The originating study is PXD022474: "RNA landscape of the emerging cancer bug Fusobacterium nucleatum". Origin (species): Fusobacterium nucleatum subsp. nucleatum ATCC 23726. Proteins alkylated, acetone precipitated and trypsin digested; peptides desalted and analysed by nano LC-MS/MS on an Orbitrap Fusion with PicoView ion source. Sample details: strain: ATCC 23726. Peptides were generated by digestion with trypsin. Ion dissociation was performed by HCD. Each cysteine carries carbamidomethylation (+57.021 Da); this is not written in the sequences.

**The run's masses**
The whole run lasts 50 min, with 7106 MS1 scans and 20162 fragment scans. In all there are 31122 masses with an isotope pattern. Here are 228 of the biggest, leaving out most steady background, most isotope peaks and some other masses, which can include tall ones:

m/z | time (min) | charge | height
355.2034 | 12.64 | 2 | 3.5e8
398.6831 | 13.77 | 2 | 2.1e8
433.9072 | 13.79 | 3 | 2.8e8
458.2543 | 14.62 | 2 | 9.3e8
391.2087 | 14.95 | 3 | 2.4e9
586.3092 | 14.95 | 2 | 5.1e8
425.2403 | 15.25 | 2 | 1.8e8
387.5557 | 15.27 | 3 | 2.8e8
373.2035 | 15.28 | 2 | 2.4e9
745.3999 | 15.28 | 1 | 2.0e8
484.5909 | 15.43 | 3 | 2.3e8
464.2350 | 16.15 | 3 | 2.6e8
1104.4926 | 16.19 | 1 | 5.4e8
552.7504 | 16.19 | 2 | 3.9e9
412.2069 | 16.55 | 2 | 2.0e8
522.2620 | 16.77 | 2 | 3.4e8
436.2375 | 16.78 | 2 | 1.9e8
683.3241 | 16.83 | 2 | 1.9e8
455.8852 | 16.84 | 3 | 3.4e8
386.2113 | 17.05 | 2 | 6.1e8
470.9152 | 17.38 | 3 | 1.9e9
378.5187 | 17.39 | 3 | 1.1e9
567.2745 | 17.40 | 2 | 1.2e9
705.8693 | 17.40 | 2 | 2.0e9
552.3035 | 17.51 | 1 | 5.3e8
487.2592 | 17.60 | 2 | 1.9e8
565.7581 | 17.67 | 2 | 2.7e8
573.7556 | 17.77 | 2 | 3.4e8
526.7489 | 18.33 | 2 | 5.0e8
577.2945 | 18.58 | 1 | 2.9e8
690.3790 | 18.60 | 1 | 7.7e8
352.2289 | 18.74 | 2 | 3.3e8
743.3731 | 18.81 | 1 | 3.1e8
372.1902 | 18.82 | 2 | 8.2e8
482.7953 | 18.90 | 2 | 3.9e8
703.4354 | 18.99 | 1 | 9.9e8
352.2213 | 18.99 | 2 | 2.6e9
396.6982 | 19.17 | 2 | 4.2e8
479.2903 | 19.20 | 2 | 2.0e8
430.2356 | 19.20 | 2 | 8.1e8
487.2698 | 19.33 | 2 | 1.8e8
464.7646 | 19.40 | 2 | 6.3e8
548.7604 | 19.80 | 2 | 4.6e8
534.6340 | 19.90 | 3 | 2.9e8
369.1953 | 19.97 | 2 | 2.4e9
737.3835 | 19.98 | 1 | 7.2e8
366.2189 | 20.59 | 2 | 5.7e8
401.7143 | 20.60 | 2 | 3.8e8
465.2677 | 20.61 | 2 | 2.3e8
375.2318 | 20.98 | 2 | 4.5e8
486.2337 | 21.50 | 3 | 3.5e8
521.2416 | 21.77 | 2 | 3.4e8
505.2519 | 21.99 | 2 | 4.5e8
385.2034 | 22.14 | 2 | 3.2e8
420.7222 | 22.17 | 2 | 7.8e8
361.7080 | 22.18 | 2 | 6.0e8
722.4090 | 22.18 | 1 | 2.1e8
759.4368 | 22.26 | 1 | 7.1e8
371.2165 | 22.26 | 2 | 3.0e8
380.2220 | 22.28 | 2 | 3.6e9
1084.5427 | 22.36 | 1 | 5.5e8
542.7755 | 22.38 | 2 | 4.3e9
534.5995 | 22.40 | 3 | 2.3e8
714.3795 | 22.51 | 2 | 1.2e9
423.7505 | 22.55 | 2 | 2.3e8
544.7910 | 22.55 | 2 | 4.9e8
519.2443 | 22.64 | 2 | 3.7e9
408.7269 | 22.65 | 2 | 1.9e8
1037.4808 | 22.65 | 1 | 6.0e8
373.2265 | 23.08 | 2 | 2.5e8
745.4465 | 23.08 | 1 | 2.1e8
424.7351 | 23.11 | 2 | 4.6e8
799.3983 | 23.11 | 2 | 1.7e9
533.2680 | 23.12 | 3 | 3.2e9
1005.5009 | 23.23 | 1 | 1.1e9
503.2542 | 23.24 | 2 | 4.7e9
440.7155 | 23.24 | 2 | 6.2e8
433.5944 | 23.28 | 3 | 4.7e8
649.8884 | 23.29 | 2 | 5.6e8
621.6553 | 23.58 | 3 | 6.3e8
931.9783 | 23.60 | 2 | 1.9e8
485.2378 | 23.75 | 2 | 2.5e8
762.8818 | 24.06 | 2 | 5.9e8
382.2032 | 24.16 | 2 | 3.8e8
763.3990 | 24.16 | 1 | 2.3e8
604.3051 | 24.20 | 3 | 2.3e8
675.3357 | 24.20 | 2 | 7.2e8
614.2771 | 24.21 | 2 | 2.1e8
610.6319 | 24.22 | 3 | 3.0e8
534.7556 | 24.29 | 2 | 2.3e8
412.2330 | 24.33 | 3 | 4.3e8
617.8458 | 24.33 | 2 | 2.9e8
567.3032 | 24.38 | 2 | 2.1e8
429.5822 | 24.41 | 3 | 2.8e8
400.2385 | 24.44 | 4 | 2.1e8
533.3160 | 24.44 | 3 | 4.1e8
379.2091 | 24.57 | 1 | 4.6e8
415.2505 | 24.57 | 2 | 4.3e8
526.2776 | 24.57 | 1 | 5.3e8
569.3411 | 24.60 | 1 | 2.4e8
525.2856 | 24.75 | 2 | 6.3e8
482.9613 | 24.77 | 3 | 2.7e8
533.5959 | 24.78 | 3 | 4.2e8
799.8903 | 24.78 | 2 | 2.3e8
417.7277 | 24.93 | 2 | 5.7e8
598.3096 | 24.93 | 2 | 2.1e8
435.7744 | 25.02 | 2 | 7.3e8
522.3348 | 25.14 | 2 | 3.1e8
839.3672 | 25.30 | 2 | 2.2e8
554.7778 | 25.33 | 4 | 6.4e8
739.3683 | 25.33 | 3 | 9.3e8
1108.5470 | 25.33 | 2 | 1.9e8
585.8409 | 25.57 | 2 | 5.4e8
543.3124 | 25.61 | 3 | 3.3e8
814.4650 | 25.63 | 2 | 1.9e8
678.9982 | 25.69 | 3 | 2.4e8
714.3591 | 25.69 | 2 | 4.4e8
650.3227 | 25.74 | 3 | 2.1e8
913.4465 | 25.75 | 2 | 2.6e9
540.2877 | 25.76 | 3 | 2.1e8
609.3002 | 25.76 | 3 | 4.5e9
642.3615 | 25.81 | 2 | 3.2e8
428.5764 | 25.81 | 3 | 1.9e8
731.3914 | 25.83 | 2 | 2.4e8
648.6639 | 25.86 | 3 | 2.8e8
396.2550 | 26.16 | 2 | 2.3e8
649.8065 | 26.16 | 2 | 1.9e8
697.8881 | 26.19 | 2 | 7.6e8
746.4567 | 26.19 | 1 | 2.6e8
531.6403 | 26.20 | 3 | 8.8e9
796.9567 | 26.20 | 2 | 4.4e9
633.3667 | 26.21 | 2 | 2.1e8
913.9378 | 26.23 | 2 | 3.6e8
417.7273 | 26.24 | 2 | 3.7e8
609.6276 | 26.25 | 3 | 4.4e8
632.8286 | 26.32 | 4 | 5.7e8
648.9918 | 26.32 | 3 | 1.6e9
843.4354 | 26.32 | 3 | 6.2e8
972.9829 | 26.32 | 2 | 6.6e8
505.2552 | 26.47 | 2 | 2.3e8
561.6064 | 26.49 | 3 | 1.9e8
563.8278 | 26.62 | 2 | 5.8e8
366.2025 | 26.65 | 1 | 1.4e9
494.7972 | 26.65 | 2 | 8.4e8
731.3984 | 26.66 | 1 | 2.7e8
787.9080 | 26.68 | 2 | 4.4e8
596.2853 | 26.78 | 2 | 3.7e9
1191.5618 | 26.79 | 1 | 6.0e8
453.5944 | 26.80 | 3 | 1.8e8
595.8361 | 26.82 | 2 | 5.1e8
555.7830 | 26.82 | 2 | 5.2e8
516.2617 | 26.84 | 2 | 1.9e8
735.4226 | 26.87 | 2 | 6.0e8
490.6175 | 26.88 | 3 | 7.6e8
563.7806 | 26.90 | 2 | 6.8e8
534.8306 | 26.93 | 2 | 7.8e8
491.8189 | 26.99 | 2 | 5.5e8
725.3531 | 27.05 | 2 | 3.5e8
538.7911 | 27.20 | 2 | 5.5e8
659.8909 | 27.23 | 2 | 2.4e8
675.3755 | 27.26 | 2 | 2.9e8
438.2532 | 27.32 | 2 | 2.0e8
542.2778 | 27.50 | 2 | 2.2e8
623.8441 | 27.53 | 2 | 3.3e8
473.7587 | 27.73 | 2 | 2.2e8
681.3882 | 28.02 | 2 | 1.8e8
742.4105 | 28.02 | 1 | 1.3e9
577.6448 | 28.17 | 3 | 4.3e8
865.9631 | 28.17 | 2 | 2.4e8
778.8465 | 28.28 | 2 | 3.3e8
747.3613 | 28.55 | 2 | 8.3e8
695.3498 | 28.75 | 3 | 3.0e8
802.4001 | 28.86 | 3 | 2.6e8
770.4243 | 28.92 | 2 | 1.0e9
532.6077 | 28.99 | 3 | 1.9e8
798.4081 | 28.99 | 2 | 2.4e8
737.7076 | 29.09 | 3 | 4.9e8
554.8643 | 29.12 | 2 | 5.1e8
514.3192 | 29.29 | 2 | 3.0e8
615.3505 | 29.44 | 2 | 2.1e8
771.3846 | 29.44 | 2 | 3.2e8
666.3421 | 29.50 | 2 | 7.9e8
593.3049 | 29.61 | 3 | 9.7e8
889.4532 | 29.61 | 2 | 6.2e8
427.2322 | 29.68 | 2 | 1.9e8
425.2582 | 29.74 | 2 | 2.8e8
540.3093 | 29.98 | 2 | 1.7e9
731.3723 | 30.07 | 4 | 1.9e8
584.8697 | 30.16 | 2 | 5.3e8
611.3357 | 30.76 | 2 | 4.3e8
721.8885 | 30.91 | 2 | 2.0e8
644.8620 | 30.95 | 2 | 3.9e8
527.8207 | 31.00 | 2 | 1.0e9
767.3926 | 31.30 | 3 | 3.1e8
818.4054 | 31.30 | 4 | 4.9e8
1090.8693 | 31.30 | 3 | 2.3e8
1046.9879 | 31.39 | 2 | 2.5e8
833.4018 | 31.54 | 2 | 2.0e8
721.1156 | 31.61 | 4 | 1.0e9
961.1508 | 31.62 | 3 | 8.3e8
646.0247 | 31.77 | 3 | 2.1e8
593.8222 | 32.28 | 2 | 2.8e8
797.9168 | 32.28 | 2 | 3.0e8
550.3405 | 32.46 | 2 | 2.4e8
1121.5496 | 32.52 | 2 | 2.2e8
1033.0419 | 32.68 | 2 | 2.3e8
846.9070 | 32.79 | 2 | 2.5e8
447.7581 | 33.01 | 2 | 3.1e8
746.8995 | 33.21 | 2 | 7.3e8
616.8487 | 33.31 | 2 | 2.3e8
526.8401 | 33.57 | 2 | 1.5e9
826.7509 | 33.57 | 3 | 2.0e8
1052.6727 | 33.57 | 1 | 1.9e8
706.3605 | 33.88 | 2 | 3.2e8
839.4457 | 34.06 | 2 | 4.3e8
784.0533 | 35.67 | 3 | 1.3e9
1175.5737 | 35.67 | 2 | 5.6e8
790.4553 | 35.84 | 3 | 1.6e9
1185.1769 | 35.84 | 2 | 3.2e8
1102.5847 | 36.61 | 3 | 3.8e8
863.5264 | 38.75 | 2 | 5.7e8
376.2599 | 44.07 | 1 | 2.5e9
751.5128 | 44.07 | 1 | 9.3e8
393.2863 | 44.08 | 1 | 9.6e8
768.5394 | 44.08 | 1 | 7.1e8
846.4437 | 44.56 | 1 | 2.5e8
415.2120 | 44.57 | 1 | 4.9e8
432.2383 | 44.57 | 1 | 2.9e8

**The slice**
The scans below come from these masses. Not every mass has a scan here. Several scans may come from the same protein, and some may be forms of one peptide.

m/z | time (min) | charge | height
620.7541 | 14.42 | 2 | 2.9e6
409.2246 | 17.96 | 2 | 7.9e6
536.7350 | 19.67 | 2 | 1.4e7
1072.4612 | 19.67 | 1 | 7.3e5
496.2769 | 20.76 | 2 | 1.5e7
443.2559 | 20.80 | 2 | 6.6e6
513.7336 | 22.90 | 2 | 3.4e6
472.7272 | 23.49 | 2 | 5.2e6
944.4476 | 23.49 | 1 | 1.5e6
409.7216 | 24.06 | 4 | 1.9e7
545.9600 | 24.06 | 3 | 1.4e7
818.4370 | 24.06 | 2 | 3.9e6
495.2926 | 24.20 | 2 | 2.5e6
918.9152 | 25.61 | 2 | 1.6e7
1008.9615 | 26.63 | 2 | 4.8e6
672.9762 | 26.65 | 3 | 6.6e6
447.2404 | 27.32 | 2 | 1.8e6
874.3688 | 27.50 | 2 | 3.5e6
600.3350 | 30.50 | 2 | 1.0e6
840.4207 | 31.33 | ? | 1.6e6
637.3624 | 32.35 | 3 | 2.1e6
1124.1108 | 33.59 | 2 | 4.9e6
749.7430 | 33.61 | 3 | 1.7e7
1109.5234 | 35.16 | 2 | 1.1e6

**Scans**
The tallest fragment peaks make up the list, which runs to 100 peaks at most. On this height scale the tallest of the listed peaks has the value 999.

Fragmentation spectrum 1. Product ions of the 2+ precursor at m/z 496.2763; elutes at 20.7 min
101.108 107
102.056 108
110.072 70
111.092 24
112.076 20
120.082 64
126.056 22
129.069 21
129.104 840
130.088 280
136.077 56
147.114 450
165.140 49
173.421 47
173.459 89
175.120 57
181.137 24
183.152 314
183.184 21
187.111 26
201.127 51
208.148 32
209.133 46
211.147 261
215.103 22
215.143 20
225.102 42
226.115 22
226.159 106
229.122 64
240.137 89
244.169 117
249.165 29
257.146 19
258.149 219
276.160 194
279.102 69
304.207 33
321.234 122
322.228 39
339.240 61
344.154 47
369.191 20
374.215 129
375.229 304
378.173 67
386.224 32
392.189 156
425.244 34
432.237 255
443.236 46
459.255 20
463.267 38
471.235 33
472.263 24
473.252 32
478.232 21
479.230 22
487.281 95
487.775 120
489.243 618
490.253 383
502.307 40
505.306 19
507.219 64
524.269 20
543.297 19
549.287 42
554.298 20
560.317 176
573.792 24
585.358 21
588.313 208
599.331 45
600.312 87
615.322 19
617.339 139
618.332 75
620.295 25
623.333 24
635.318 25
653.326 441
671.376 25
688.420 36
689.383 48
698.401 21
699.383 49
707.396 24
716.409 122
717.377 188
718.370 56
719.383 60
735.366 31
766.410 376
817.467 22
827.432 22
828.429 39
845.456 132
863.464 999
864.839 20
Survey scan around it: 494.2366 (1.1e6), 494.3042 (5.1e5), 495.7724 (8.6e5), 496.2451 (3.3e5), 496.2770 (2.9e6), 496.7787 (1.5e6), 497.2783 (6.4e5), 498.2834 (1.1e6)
Proposed peptide: KPLYDVEK [very strong]
Source protein: ABC transporter, solute-binding protein (potD, D5RAM6)
Interpreted peaks:
147.11,y1
276.16,y2
375.23,y3
490.25,y4
653.33,y5
766.41,y6
863.46,y7
432.24,y7++
226.16,b2
339.24,b3
502.31,b4
617.34,b5
716.41,b6
845.46,b7
129.10,y1-H2O
130.09,y1-NH3
258.15,y2-H2O
635.32,y5-H2O
208.15,b2-H2O
209.13,b2-NH3
321.23,b3-H2O
599.33,b5-H2O
600.31,b5-NH3
698.40,b6-H2O
699.38,b6-NH3
827.43,b7-H2O
828.43,b7-NH3
101.11,a1
487.28,prec-H2O++
487.78,prec-NH3++
183.15,int. PL-CO
201.13,int. VE-CO
211.15,int. PL
229.12,int. VE
279.10,int. YD
374.22,int. PLY
378.17,int. YDV
392.19,int. LYD
489.24,int. PLYD
507.22,int. YDVE
588.31,int. PLYDV
102.06,Imm-E
136.08,Imm-Y

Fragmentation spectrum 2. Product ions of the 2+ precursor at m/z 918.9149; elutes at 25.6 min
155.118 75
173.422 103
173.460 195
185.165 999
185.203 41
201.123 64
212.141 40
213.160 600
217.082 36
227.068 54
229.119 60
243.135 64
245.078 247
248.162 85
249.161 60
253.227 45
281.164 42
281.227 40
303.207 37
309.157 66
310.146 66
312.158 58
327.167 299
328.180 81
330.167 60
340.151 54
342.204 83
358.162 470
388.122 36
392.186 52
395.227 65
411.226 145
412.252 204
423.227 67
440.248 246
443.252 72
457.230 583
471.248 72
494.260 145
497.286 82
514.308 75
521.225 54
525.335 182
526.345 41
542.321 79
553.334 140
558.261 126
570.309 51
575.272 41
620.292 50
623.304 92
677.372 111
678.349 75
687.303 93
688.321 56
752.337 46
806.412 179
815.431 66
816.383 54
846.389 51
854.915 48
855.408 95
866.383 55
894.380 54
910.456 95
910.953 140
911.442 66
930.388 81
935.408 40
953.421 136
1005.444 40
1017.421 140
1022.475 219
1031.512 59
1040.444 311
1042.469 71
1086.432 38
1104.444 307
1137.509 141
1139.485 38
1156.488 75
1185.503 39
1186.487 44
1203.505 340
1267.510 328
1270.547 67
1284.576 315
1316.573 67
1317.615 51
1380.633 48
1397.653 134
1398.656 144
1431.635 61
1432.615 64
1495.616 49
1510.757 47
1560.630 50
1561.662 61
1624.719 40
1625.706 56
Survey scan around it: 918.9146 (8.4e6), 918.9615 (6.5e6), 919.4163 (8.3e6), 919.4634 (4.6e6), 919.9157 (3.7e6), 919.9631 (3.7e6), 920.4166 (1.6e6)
Proposed peptide: VIEDIYSSNEEM[Oxidation]YTK [very strong]
Source protein: ABC transporter, solute-binding protein (potD, D5RAM6)
Interpreted peaks:
248.16,y2
411.23,y3
558.26,y4
687.30,y5
930.39,y7
1017.42,y8
1104.44,y9
1267.51,y10
1495.62,y12
213.16,b2
342.20,b3
457.23,b4
570.31,b5
494.26,y4-CH4SO
623.30,y5-CH4SO
953.42,y8-CH4SO
1086.43,y9-H2O
1431.64,y12-CH4SO
185.17,a2
542.32,a5
340.15,int. IED-H2O
358.16,int. IED
471.25,int. IEDI
521.23,int. EDIY

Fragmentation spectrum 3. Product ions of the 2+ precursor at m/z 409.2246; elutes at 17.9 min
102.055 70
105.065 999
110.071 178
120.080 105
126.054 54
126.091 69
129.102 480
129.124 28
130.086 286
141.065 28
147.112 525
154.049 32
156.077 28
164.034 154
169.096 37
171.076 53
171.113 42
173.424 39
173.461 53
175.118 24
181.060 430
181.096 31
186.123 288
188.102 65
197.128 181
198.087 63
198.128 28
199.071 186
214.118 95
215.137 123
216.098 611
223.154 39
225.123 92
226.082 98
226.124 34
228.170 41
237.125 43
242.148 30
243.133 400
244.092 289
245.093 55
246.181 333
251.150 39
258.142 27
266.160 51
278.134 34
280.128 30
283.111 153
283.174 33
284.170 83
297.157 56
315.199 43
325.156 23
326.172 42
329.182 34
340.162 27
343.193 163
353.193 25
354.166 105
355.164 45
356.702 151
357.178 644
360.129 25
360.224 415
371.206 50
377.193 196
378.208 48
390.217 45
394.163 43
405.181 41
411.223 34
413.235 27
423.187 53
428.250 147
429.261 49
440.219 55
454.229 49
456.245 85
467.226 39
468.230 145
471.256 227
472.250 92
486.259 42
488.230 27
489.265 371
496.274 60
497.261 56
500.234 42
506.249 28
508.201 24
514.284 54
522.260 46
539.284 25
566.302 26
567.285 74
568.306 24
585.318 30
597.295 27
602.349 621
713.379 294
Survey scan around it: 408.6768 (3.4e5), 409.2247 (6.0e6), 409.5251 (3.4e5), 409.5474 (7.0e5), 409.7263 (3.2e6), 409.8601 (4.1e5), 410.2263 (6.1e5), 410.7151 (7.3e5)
Proposed peptide: SQLENVK [moderate]
Source protein: ABC transporter, solute-binding protein (potD, D5RAM6), if the peptide is right
Interpreted peaks:
147.11,y1
246.18,y2
360.22,y3
489.27,y4
602.35,y5
216.10,b2
329.18,b3
129.10,y1-H2O
130.09,y1-NH3
228.17,y2-H2O
343.19,y3-NH3
471.26,y4-H2O
585.32,y5-NH3
713.38,y6-NH3
356.70,y6-H2O++
198.09,b2-H2O
199.07,b2-NH3
188.10,a2
357.18,int. LEN
456.25,int. LENV
102.06,Imm-E

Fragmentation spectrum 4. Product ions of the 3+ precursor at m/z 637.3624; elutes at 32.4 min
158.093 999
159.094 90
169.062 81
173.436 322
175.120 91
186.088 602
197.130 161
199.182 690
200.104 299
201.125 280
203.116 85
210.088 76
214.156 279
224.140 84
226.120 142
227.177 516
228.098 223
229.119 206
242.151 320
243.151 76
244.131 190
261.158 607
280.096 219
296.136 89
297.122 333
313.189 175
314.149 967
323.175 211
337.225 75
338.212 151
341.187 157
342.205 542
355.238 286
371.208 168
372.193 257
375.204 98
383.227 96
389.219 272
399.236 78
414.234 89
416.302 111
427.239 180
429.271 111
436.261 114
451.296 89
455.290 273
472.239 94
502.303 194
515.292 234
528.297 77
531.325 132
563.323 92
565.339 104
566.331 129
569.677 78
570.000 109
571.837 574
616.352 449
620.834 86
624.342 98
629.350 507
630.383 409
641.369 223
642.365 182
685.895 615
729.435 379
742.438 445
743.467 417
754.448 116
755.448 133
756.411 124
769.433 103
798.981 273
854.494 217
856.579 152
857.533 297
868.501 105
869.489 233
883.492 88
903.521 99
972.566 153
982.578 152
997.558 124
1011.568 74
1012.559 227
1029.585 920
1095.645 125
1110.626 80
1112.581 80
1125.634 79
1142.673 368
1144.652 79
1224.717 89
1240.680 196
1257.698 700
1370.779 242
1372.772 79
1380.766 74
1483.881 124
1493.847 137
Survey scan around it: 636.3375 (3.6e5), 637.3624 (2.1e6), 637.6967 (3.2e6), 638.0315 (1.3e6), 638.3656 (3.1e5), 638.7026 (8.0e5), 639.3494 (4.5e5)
Proposed peptide: NAQLLIDIGDKLNIQNK [very strong]
Source protein: ABC transporter, solute-binding protein (potD, D5RAM6)
Interpreted peaks:
261.16,y2
389.22,y3
502.30,y4
616.35,y5
729.44,y6
857.53,y7
429.27,y7++
972.57,y8
1029.59,y9
515.29,y9++
1142.67,y10
571.84,y10++
1257.70,y11
629.35,y11++
1370.78,y12
685.90,y12++
1483.88,y13
742.44,y13++
798.98,y14++
186.09,b2
314.15,b3
427.24,b4
244.13,y2-NH3
371.21,y3-H2O
372.19,y3-NH3
1011.57,y9-H2O
1012.56,y9-NH3
1125.63,y10-NH3
563.32,y10-NH3++
1240.68,y11-NH3
620.83,y11-NH3++
854.49,y15-NH3++
169.06,b2-NH3
296.14,b3-H2O
297.12,b3-NH3
158.09,a2
199.18,int. LL-CO
200.10,int. AQ
214.16,int. QL-CO
227.18,int. LL
242.15,int. QL
313.19,int. AQL
342.21,int. LID
355.24,int. QLL
455.29,int. LLID
159.09,a2 M+1

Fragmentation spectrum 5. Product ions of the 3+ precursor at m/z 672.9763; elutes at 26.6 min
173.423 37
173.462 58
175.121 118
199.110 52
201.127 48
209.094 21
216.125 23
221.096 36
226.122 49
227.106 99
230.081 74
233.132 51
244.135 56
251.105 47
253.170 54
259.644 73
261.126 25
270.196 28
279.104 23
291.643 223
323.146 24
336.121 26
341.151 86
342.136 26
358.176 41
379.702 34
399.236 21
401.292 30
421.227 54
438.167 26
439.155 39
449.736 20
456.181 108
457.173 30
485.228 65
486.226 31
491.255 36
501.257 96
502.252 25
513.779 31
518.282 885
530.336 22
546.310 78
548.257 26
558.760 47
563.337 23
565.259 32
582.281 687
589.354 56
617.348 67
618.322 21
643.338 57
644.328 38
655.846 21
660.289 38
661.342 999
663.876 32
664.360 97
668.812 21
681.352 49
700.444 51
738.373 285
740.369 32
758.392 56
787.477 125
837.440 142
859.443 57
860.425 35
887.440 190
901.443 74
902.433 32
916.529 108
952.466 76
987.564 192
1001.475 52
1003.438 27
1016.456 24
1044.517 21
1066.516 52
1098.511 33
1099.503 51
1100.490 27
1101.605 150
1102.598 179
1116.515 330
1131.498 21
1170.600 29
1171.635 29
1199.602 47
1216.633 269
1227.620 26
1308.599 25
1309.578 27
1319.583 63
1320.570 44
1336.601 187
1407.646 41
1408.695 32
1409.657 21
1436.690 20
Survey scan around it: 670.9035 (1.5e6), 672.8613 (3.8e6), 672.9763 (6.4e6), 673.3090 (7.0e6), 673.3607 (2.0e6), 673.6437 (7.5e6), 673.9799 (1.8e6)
Proposed peptide: LREFDPENDYGVPYM[Oxidation]R [very strong]
Source protein: ABC transporter, solute-binding protein (potD, D5RAM6)
Interpreted peaks:
175.12,y1
485.23,y3
582.28,y4
291.64,y4++
681.35,y5
738.37,y6
901.44,y7
1016.46,y8
270.20,b2
399.24,b3
546.31,b4
661.34,b5
758.39,b6
379.70,b6++
887.44,b7
1001.48,b8
1116.52,b9
558.76,b9++
1336.60,b11
668.81,b11++
421.23,y3-CH4SO
518.28,y4-CH4SO
565.26,y4-NH3
259.64,y4-CH4SO++
617.35,y5-CH4SO
837.44,y7-CH4SO
952.47,y8-CH4SO
1066.52,y9-CH4SO
1407.65,y12-CH4SO
253.17,b2-NH3
643.34,b5-H2O
1098.51,b9-H2O
1099.50,b9-NH3
1319.58,b11-NH3
660.29,b11-NH3++
859.44,a7
1308.60,a11
199.11,int. PE-CO
209.09,int. PE-H2O
221.10,int. YG
227.11,int. PE
230.08,int. ND
233.13,int. PY-CO
251.11,int. DY-CO
261.13,int. PY
279.10,int. DY
336.12,int. DYG
341.15,int. PEN
342.14,int. DPE
456.18,int. DPEN
548.26,int. REFD

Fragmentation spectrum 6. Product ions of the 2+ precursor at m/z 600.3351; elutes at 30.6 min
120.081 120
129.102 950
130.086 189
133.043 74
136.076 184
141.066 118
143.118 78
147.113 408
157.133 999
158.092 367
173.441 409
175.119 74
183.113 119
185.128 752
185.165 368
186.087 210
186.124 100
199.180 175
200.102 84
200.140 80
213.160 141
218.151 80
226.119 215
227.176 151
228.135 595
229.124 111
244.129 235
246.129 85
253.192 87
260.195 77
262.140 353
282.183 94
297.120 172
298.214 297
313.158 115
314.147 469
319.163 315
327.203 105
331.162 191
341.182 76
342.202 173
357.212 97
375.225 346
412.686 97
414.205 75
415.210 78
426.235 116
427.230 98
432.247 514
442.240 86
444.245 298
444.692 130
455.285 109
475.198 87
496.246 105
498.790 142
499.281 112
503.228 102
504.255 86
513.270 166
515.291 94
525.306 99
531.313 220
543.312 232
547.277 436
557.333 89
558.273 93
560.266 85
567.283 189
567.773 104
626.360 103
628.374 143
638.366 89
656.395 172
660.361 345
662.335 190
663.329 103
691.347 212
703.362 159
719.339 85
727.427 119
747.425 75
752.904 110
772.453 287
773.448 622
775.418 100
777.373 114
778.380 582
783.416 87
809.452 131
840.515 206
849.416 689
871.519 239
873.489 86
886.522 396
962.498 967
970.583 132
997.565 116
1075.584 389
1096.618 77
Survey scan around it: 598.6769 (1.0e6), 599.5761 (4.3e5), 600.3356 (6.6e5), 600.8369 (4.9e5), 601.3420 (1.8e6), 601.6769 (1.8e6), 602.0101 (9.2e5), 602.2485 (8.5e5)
Relative to scan 4, the neutral mass is about 710.41 Da lighter. Shared peaks include that scan's b2, b3 and b4. Shifted by that mass: scan 4's y11 to 547.28 (y5 here), y12 to 660.36 (y6 here).
Proposed peptide: NAQLLIDIGDK [very strong]
Source protein: ABC transporter, solute-binding protein (potD, D5RAM6)
Interpreted peaks:
147.11,y1
262.14,y2
319.16,y3
432.25,y4
547.28,y5
660.36,y6
773.45,y7
886.52,y8
543.31,y10++
186.09,b2
314.15,b3
427.23,b4
129.10,y1-H2O
130.09,y1-NH3
244.13,y2-H2O
997.57,y9-NH3
498.79,y9-H2O++
499.28,y9-NH3++
297.12,b3-NH3
158.09,a2
342.20,int. LID
455.29,int. LLID

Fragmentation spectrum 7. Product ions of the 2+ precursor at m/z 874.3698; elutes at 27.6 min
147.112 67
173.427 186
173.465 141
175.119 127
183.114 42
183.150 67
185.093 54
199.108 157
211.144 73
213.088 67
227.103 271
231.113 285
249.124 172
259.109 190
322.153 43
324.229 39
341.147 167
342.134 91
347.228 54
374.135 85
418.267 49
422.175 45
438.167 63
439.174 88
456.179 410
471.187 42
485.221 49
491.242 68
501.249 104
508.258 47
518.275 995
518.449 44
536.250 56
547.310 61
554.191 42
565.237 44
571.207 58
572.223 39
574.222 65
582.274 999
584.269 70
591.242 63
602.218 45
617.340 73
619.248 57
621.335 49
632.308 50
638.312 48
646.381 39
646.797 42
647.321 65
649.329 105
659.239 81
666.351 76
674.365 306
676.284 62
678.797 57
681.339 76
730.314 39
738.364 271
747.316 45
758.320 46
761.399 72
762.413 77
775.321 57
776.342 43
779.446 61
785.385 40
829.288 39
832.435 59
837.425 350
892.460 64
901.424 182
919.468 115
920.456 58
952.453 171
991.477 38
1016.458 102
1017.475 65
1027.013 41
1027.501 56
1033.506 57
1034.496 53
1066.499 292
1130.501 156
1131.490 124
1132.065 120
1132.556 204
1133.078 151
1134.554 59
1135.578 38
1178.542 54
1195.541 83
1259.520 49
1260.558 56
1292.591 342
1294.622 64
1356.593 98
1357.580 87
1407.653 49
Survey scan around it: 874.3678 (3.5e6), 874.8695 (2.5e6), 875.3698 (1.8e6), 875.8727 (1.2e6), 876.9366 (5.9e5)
Compared with scan 5, the neutral mass is about 269.18 Da lighter. Shared peaks include scan 5's y1, y3, y4, y5, y6, y7 and y8.
Proposed peptide: EFDPENDYGVPYM[Oxidation]R [very strong]
Source protein: ABC transporter, solute-binding protein (potD, D5RAM6)
Interpreted peaks:
175.12,y1
322.15,y2
485.22,y3
582.27,y4
681.34,y5
738.36,y6
901.42,y7
1016.46,y8
1130.50,y9
1259.52,y10
1356.59,y11
678.80,y11++
518.28,y4-CH4SO
565.24,y4-NH3
617.34,y5-CH4SO
674.37,y6-CH4SO
837.43,y7-CH4SO
952.45,y8-CH4SO
1066.50,y9-CH4SO
1195.54,y10-CH4SO
1292.59,y11-CH4SO
646.80,y11-CH4SO++
259.11,b2-H2O
374.14,b3-H2O
471.19,b4-H2O
829.29,b7-H2O
249.12,a2
341.15,int. PEN

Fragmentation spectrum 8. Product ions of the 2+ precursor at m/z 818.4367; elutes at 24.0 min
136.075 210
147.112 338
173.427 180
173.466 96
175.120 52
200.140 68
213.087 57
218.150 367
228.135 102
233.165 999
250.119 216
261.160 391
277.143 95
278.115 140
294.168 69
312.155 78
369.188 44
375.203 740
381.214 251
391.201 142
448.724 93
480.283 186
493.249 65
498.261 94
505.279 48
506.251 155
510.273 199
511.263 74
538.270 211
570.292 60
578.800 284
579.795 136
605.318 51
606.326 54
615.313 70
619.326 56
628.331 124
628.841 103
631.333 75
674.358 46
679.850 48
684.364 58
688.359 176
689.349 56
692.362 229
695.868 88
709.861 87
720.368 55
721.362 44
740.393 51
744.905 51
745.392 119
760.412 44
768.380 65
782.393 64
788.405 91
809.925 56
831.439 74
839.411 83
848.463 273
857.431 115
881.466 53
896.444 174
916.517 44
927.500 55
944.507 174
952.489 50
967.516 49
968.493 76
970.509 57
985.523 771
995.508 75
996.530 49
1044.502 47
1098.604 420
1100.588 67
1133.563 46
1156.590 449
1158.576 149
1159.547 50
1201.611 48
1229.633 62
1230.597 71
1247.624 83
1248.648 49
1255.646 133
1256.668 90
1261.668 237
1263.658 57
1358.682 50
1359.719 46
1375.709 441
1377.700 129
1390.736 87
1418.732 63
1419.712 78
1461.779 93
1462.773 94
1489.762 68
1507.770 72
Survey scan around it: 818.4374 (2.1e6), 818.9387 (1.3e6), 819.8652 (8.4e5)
Proposed peptide: FINYIHRPDVYAK [very strong]
Source protein: ABC transporter, solute-binding protein (potD, D5RAM6)
Interpreted peaks:
147.11,y1
218.15,y2
381.21,y3
480.28,y4
692.36,y6
848.46,y7
985.52,y8
1098.60,y9
1261.67,y10
631.33,y10++
1375.71,y11
688.36,y11++
744.91,y12++
261.16,b2
375.20,b3
538.27,b4
788.41,b6
944.51,b7
1156.59,b9
578.80,b9++
1255.65,b10
628.33,b10++
1418.73,b11
709.86,b11++
1489.76,b12
745.39,b12++
200.14,y2-H2O
674.36,y6-H2O
831.44,y7-NH3
967.52,y8-H2O
968.49,y8-NH3
1358.68,y11-NH3
679.85,y11-NH3++
927.50,b7-NH3
570.29,b9-NH3++
619.33,b10-H2O++
233.17,a2
510.27,a4
760.41,a6
916.52,a7
809.93,prec-NH3++
213.09,int. PD
228.14,int. IN
250.12,int. NY-CO
278.12,int. NY
294.17,int. HR
312.16,int. PDV
369.19,int. RPD
506.25,int. HRPD
136.08,Imm-Y

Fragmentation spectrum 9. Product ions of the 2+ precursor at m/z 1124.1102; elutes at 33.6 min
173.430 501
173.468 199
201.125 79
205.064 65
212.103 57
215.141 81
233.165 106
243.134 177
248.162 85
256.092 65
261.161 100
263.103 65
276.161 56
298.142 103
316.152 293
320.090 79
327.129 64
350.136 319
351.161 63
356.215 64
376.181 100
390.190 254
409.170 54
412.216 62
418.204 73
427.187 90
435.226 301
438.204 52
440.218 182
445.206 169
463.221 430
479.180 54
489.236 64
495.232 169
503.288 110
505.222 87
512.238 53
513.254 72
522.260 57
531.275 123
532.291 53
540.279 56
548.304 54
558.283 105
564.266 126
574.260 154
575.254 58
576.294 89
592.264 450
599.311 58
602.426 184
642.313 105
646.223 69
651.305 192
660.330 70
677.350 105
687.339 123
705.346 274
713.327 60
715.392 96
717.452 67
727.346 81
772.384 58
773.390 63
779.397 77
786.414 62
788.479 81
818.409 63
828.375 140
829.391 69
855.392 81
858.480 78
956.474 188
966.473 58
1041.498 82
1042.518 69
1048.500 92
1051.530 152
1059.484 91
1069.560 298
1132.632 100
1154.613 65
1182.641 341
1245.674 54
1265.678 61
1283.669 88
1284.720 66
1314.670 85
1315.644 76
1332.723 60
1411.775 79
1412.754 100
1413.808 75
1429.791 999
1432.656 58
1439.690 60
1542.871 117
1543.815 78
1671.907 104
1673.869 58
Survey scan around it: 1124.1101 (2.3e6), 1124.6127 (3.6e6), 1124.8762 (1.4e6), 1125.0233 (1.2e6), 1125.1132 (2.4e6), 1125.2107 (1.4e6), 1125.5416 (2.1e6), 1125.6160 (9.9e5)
Proposed peptide: ISDFIEIPSINTEADKLITK [very strong]
Source protein: ABC transporter, solute-binding protein (potD, D5RAM6)
Interpreted peaks:
248.16,y2
602.43,y5
717.45,y6
788.48,y7
1132.63,y10
1332.72,y12
1429.79,y13
715.39,y13++
1542.87,y14
1671.91,y15
201.13,b2
316.15,b3
463.22,b4
576.29,b5
705.35,b6
1411.78,y13-H2O
1412.75,y13-NH3
298.14,b3-H2O
445.21,b4-H2O
558.28,b5-H2O
687.34,b6-H2O
435.23,a4
677.35,a6
350.14,int. SDF
356.22,int. IEI
412.22,int. PSIN
503.29,int. FIEI
642.31,int. PSINTE

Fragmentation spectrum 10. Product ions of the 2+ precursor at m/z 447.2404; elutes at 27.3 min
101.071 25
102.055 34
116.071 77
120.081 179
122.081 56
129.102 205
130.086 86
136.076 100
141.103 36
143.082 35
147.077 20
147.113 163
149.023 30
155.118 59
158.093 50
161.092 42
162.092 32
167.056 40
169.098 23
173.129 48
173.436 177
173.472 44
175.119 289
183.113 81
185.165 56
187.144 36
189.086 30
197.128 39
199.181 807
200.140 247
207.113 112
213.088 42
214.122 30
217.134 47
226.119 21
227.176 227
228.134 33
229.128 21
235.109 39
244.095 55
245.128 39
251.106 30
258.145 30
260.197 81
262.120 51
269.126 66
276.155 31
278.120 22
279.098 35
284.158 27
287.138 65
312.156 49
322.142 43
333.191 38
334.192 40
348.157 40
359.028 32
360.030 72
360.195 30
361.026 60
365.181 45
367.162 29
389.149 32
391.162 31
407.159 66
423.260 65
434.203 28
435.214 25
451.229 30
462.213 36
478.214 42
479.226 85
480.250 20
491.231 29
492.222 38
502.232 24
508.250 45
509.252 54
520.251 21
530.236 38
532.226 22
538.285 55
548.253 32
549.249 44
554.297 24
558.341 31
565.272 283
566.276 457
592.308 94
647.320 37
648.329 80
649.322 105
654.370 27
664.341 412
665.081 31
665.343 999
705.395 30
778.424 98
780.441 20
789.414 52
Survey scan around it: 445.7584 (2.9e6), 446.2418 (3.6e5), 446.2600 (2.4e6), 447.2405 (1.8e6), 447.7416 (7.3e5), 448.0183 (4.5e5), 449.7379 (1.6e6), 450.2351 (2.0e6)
Proposed peptide: STILNW[Dioxidation]K [weak]; alternatively NLQDYLK [very weak]
The fragments do not clearly separate these candidates.
Source protein: ABC transporter, solute-binding protein (potD, D5RAM6), if the peptide is right
Interpreted peaks under the best match:
147.11,y1
365.18,y2
479.23,y3
592.31,y4
705.40,y5
189.09,b2
129.10,y1-H2O
130.09,y1-NH3
348.16,y2-NH3
789.41,y6-NH3
284.16,b3-H2O
161.09,a2

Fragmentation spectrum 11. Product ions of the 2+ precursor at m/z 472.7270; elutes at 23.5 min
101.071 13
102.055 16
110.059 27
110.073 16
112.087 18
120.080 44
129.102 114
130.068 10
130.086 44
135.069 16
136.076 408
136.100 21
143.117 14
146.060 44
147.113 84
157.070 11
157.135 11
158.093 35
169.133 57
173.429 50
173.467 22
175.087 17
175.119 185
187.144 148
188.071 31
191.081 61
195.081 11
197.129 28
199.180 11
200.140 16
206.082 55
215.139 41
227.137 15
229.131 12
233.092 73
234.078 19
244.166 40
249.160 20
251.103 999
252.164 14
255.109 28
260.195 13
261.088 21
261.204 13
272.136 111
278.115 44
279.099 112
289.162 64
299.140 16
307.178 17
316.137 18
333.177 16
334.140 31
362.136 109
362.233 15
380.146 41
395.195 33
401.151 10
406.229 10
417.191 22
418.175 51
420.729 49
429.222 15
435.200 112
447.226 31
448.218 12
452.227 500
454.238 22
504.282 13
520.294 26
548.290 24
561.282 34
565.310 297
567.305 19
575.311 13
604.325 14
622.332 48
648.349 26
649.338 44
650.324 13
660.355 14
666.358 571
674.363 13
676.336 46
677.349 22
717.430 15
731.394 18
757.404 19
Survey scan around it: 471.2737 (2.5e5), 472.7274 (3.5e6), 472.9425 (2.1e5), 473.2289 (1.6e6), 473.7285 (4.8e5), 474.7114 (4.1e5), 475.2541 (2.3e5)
Proposed peptide: DYTIYNR [very strong]
Source protein: ABC transporter, solute-binding protein (potD, D5RAM6)
Interpreted peaks:
175.12,y1
289.16,y2
452.23,y3
565.31,y4
666.36,y5
279.10,b2
380.15,b3
158.09,y1-NH3
272.14,y2-NH3
435.20,y3-NH3
548.29,y4-NH3
648.35,y5-H2O
649.34,y5-NH3
261.09,b2-H2O
362.14,b3-H2O
251.10,a2
187.14,int. TI-CO
197.13,int. TI-H2O
215.14,int. TI
278.12,int. YN
112.09,Imm-R-NH3
136.08,Imm-Y

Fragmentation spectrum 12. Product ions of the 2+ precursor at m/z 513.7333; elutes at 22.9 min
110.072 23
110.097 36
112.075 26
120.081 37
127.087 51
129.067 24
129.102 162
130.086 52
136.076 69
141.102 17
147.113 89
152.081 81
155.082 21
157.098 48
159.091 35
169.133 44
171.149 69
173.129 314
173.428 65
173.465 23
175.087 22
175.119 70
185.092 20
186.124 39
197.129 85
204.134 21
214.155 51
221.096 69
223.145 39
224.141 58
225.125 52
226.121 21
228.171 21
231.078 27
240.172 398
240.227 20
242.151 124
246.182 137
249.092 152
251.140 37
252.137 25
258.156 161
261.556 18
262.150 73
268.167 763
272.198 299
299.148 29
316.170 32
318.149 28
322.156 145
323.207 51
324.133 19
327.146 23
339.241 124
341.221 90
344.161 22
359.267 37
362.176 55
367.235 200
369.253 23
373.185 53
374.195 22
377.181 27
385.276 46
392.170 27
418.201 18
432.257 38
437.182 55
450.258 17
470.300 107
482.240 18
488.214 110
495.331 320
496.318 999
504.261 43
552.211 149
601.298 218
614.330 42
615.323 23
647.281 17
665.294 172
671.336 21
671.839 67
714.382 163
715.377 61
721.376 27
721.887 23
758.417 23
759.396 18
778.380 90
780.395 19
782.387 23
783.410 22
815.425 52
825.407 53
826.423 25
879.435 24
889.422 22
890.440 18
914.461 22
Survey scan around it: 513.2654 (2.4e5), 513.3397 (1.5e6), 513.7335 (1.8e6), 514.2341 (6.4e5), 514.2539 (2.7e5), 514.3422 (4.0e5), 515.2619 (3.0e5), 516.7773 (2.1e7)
Proposed peptide: M[Oxidation]TLLDDM[Oxidation]R [strong]
Source protein: ABC transporter, solute-binding protein (potD, D5RAM6)
Interpreted peaks:
175.12,y1
322.16,y2
437.18,y3
552.21,y4
665.29,y5
778.38,y6
879.44,y7
249.09,b2
362.18,b3
258.16,y2-CH4SO
373.19,y3-CH4SO
488.21,y4-CH4SO
601.30,y5-CH4SO
647.28,y5-H2O
714.38,y6-CH4SO
815.43,y7-CH4SO
185.09,b2-CH4SO
231.08,b2-H2O
221.10,a2

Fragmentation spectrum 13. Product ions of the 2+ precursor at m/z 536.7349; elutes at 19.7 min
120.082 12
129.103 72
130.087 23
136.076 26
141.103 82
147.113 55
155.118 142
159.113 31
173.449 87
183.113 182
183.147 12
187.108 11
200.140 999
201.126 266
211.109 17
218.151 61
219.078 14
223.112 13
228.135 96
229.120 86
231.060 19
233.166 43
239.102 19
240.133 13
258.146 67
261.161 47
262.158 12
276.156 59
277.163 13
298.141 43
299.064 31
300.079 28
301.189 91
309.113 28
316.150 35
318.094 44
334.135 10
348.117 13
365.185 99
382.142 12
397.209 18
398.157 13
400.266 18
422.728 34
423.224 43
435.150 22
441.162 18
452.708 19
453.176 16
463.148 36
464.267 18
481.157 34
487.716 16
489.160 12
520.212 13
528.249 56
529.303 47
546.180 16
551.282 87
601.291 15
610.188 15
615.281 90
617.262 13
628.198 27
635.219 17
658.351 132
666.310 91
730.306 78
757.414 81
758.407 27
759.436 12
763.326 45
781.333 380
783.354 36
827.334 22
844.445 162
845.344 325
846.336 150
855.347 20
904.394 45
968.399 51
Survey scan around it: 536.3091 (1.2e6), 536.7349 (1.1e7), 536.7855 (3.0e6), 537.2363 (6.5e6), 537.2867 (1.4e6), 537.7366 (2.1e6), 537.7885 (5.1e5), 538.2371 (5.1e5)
Proposed peptide: NIDDSYM[Oxidation]AK [very strong]
Source protein: ABC transporter, solute-binding protein (potD, D5RAM6)
Interpreted peaks:
147.11,y1
218.15,y2
365.19,y3
528.25,y4
615.28,y5
730.31,y6
845.34,y7
228.14,b2
129.10,y1-H2O
130.09,y1-NH3
201.13,y2-NH3
301.19,y3-CH4SO
551.28,y5-CH4SO
666.31,y6-CH4SO
781.33,y7-CH4SO
827.33,y7-H2O
211.11,b2-NH3
441.16,b4-NH3
200.14,a2
219.08,int. M[Oxidation]A
229.12,int. ID
231.06,int. DD
318.09,int. DDS
382.14,int. YM[Oxidation]A
481.16,int. DDSY
136.08,Imm-Y

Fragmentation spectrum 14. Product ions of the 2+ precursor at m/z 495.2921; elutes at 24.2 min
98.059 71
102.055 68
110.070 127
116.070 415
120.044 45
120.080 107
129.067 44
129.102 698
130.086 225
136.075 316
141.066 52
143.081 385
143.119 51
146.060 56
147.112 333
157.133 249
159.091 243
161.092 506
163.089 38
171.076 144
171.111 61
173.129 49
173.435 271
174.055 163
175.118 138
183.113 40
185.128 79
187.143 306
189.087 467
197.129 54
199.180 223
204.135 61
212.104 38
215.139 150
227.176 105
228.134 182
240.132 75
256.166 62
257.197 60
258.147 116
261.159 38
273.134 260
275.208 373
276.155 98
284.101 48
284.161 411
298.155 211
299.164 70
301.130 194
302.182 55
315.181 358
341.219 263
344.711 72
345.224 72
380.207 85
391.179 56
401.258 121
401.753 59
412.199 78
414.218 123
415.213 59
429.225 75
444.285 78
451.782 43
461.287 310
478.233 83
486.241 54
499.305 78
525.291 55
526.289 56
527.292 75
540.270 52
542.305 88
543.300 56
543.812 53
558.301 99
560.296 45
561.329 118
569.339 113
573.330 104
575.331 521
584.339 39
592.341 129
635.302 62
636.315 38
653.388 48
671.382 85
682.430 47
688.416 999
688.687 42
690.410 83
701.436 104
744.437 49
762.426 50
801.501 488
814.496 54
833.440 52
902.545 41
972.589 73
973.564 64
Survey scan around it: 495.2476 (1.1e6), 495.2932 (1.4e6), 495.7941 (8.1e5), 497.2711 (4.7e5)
Proposed peptide: STILNWKK [very strong]
Source protein: ABC transporter, solute-binding protein (potD, D5RAM6)
Interpreted peaks:
147.11,y1
275.21,y2
461.29,y3
575.33,y4
688.42,y5
344.71,y5++
801.50,y6
401.26,y6++
902.55,y7
451.78,y7++
189.09,b2
129.10,y1-H2O
130.09,y1-NH3
257.20,y2-H2O
558.30,y4-NH3
671.38,y5-NH3
171.08,b2-H2O
284.16,b3-H2O
161.09,a2
341.22,int. ILN
429.23,int. NWK
542.31,int. LNWK
159.09,Imm-W

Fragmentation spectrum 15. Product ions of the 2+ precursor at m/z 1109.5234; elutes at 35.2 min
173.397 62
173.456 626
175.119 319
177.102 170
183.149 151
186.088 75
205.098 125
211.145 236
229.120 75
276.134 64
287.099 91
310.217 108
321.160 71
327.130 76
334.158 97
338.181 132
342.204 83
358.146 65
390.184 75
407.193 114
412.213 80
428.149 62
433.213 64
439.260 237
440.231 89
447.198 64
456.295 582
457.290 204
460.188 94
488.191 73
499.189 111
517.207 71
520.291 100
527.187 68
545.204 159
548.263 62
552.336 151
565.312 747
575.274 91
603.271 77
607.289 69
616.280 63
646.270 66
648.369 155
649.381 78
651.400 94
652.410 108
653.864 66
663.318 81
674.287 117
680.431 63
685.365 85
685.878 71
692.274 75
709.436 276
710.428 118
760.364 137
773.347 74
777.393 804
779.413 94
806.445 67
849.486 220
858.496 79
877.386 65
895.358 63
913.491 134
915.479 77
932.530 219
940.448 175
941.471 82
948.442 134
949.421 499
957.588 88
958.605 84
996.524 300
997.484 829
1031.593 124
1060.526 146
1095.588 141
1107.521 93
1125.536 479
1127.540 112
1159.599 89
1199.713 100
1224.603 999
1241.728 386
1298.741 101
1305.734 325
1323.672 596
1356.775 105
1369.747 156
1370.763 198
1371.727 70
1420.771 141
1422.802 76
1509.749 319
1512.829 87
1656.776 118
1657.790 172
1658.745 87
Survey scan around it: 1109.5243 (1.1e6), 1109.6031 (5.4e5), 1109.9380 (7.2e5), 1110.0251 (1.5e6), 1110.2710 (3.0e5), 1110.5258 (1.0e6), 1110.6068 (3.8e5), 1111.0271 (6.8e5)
Proposed peptide: GFANGDFWVVQGYPDNIYR [very strong]
Source protein: ABC transporter, solute-binding protein (potD, D5RAM6)
Interpreted peaks:
175.12,y1
338.18,y2
565.31,y4
777.39,y6
940.45,y7
997.48,y8
1125.54,y9
1224.60,y10
1323.67,y11
1509.75,y12
205.10,b2
276.13,b3
390.18,b4
447.20,b5
321.16,y2-NH3
663.32,y5-NH3
760.36,y6-NH3
1107.52,y9-H2O
545.20,b6-NH3
692.27,b7-NH3
177.10,a2
287.10,int. NGD
327.13,int. PDN

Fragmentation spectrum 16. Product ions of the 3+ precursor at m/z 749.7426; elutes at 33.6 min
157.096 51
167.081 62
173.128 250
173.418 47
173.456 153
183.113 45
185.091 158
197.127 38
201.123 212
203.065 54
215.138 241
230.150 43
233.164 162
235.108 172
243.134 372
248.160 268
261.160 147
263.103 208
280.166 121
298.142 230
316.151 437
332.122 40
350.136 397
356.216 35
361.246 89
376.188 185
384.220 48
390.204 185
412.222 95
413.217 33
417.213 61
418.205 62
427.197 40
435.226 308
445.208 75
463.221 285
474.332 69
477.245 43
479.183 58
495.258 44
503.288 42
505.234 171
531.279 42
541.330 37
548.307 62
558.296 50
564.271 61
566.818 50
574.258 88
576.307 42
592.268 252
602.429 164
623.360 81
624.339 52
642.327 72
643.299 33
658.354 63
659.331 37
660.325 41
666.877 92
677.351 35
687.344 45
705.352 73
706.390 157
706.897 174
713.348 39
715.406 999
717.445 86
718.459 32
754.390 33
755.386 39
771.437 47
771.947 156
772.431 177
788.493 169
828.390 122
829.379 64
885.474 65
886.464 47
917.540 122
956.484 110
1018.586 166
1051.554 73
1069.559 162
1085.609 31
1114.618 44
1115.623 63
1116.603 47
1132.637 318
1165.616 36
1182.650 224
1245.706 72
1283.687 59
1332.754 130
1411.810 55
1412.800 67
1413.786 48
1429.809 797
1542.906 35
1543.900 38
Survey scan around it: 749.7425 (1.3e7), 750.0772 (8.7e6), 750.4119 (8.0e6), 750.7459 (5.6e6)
Same neutral mass as scan 9, at another charge and at about the same time. Recurring here: scan 9's b6, y2, y5, y6, y7, y10, y13 and y13++.
Proposed peptide: ISDFIEIPSINTEADKLITK [very strong]
Source protein: ABC transporter, solute-binding protein (potD, D5RAM6)
Interpreted peaks:
248.16,y2
361.25,y3
474.33,y4
602.43,y5
717.45,y6
788.49,y7
917.54,y8
1018.59,y9
1132.64,y10
566.82,y10++
1245.71,y11
623.36,y11++
1332.75,y12
666.88,y12++
1429.81,y13
715.41,y13++
1542.91,y14
771.95,y14++
201.12,b2
316.15,b3
463.22,b4
576.31,b5
705.35,b6
1115.62,b10
230.15,y2-H2O
1114.62,y10-H2O
658.35,y12-NH3++
1411.81,y13-H2O
706.39,y13-H2O++
706.90,y13-NH3++
183.11,b2-H2O
298.14,b3-H2O
445.21,b4-H2O
558.30,b5-H2O
687.34,b6-H2O
173.13,a2
435.23,a4
677.35,a6
185.09,int. PS
233.16,int. FI-CO
235.11,int. DF-CO
243.13,int. IE
261.16,int. FI
263.10,int. DF
350.14,int. SDF
376.19,int. DFI
390.20,int. FIE
412.22,int. PSIN
503.29,int. FIEI
505.23,int. DFIE
1543.90,y14 M+1

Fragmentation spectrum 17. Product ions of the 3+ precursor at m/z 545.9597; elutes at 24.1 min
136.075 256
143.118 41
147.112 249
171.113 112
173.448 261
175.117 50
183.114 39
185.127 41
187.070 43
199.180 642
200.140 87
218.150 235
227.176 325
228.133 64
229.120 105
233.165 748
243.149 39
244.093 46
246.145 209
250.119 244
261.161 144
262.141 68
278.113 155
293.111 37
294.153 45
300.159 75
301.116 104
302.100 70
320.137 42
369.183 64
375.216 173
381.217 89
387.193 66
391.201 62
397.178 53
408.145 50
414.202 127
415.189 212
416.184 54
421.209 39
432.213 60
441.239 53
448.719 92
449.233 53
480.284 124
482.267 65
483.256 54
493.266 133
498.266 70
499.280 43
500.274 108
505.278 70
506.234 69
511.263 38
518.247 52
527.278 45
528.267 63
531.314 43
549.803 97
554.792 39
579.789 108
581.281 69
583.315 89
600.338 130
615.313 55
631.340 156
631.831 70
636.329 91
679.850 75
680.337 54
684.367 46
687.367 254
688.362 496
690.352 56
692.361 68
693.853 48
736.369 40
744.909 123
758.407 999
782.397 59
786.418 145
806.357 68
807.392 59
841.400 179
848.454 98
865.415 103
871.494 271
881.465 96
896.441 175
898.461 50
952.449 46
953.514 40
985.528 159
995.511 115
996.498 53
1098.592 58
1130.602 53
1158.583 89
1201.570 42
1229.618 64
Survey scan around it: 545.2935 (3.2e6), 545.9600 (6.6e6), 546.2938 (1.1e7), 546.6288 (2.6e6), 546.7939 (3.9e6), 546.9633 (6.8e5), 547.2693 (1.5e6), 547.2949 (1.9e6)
Same neutral mass as scan 8, at another charge and at about the same time. The peaks in common include scan 8's y4, y6, y7, y8, y9, y10++, y11++ and y12++.
Proposed peptide: FINYIHRPDVYAK [very strong]
Source protein: ABC transporter, solute-binding protein (potD, D5RAM6)
Interpreted peaks:
147.11,y1
218.15,y2
381.22,y3
480.28,y4
692.36,y6
848.45,y7
985.53,y8
493.27,y8++
1098.59,y9
549.80,y9++
631.34,y10++
688.36,y11++
744.91,y12++
261.16,b2
200.14,y2-H2O
679.85,y11-NH3++
243.15,b2-H2O
736.37,b12-H2O++
233.17,a2
391.20,int. INY
136.08,Imm-Y

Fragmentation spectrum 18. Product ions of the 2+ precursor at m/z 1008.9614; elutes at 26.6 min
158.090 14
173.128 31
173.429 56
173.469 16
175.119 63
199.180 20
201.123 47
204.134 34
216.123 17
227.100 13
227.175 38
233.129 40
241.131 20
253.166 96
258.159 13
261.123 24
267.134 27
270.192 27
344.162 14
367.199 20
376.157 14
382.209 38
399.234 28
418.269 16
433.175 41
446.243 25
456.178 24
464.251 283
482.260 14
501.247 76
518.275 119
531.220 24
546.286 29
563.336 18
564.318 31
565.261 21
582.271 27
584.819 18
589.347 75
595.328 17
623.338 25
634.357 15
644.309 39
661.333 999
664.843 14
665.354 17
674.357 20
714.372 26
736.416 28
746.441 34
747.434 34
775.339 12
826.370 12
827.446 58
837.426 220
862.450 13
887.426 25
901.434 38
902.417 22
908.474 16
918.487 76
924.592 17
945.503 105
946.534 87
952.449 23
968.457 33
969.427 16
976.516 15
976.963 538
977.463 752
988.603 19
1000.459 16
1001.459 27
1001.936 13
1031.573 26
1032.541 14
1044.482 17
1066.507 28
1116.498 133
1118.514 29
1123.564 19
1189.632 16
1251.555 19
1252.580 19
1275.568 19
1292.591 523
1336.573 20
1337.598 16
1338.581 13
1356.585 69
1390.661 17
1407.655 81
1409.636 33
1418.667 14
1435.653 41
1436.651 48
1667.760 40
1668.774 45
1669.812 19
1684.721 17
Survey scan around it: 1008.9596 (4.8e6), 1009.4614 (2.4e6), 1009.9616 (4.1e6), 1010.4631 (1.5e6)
The same neutral mass as scan 5, in a different charge state and at about the same time. Recurring here: scan 5's b5, b7, b8, b9, b11, y1, y4 and y7.
Proposed peptide: LREFDPENDYGVPYM[Oxidation]R [very strong]
Source protein: ABC transporter, solute-binding protein (potD, D5RAM6)
Interpreted peaks:
175.12,y1
582.27,y4
901.43,y7
1356.59,y11
270.19,b2
399.23,b3
661.33,b5
887.43,b7
1001.46,b8
501.25,b8++
1116.50,b9
1336.57,b11
1435.65,b12
158.09,y1-NH3
258.16,y2-CH4SO
518.28,y4-CH4SO
837.43,y7-CH4SO
952.45,y8-CH4SO
1292.59,y11-CH4SO
1338.58,y11-H2O
253.17,b2-NH3
382.21,b3-NH3
644.31,b5-NH3
1407.66,a12
976.96,prec-CH4SO++
1000.46,prec-NH3++
977.46,prec-CH4SO++ M+1
1436.65,b12 M+1

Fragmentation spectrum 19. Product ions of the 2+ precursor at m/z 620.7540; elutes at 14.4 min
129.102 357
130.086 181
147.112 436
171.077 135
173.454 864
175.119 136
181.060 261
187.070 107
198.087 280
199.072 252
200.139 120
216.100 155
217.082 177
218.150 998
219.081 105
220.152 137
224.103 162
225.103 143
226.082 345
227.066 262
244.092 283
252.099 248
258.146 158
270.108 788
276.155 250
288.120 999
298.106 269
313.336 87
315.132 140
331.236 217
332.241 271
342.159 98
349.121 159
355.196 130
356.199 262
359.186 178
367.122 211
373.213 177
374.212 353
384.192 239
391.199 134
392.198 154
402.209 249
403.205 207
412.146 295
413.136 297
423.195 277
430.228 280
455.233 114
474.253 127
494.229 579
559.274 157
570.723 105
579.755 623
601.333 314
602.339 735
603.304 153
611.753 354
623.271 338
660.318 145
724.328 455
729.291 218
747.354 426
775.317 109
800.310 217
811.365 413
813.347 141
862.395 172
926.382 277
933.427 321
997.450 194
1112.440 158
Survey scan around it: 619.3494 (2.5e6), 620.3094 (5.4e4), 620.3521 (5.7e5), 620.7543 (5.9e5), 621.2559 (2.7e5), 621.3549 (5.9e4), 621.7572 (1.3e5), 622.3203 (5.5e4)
Proposed peptide: QDADSTEAM[Oxidation]EK [very strong]
Source protein: ABC transporter, solute-binding protein (potD, D5RAM6)
Interpreted peaks:
147.11,y1
276.16,y2
423.20,y3
494.23,y4
623.27,y5
724.33,y6
811.37,y7
926.38,y8
1112.44,y10
244.09,b2
315.13,b3
129.10,y1-H2O
130.09,y1-NH3
258.15,y2-H2O
430.23,y4-CH4SO
559.27,y5-CH4SO
660.32,y6-CH4SO
747.35,y7-CH4SO
226.08,b2-H2O
227.07,b2-NH3
298.11,b3-NH3
412.15,b4-H2O
413.14,b4-NH3
800.31,b8-H2O
216.10,a2
611.75,prec-H2O++

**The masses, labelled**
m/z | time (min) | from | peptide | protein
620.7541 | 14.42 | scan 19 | QDADSTEAM[Oxidation]EK | potD
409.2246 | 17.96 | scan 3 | SQLENVK (uncertain) | potD, if the peptide is right
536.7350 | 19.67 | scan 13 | NIDDSYM[Oxidation]AK | potD
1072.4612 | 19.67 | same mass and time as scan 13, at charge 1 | NIDDSYM[Oxidation]AK | potD
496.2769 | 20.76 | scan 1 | KPLYDVEK | potD
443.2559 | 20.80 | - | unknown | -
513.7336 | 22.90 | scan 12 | M[Oxidation]TLLDDM[Oxidation]R | potD
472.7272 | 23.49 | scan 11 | DYTIYNR | potD
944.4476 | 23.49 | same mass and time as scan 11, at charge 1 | DYTIYNR | potD
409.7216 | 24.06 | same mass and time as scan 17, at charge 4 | FINYIHRPDVYAK | potD
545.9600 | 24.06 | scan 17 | FINYIHRPDVYAK | potD
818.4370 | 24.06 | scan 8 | FINYIHRPDVYAK | potD
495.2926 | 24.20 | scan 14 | STILNWKK | potD
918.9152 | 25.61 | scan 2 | VIEDIYSSNEEM[Oxidation]YTK | potD
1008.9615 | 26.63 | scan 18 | LREFDPENDYGVPYM[Oxidation]R | potD
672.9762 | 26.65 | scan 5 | LREFDPENDYGVPYM[Oxidation]R | potD
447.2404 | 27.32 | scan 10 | STILNW[Dioxidation]K (only a guess) | potD, if the peptide is right
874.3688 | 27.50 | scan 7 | EFDPENDYGVPYM[Oxidation]R | potD
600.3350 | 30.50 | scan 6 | NAQLLIDIGDK | potD
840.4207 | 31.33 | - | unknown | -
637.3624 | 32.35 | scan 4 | NAQLLIDIGDKLNIQNK | potD
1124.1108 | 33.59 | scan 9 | ISDFIEIPSINTEADKLITK | potD
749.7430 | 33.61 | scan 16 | ISDFIEIPSINTEADKLITK | potD
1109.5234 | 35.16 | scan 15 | GFANGDFWVVQGYPDNIYR | potD

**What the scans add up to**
- Scans 1, 2, 4, 5, 6, 7, 8, 9, 11, 12, 13, 14, 15, 16, 17, 18 and 19: 14 peptides of ABC transporter, solute-binding protein (potD, D5RAM6). These scans cover residues 51-65, 105-129, 147-153, 160-167, 181-191, 194-201, 214-232, 274-314 and 317-333 of its 342 residues. Scans 3 and 10 may belong here too.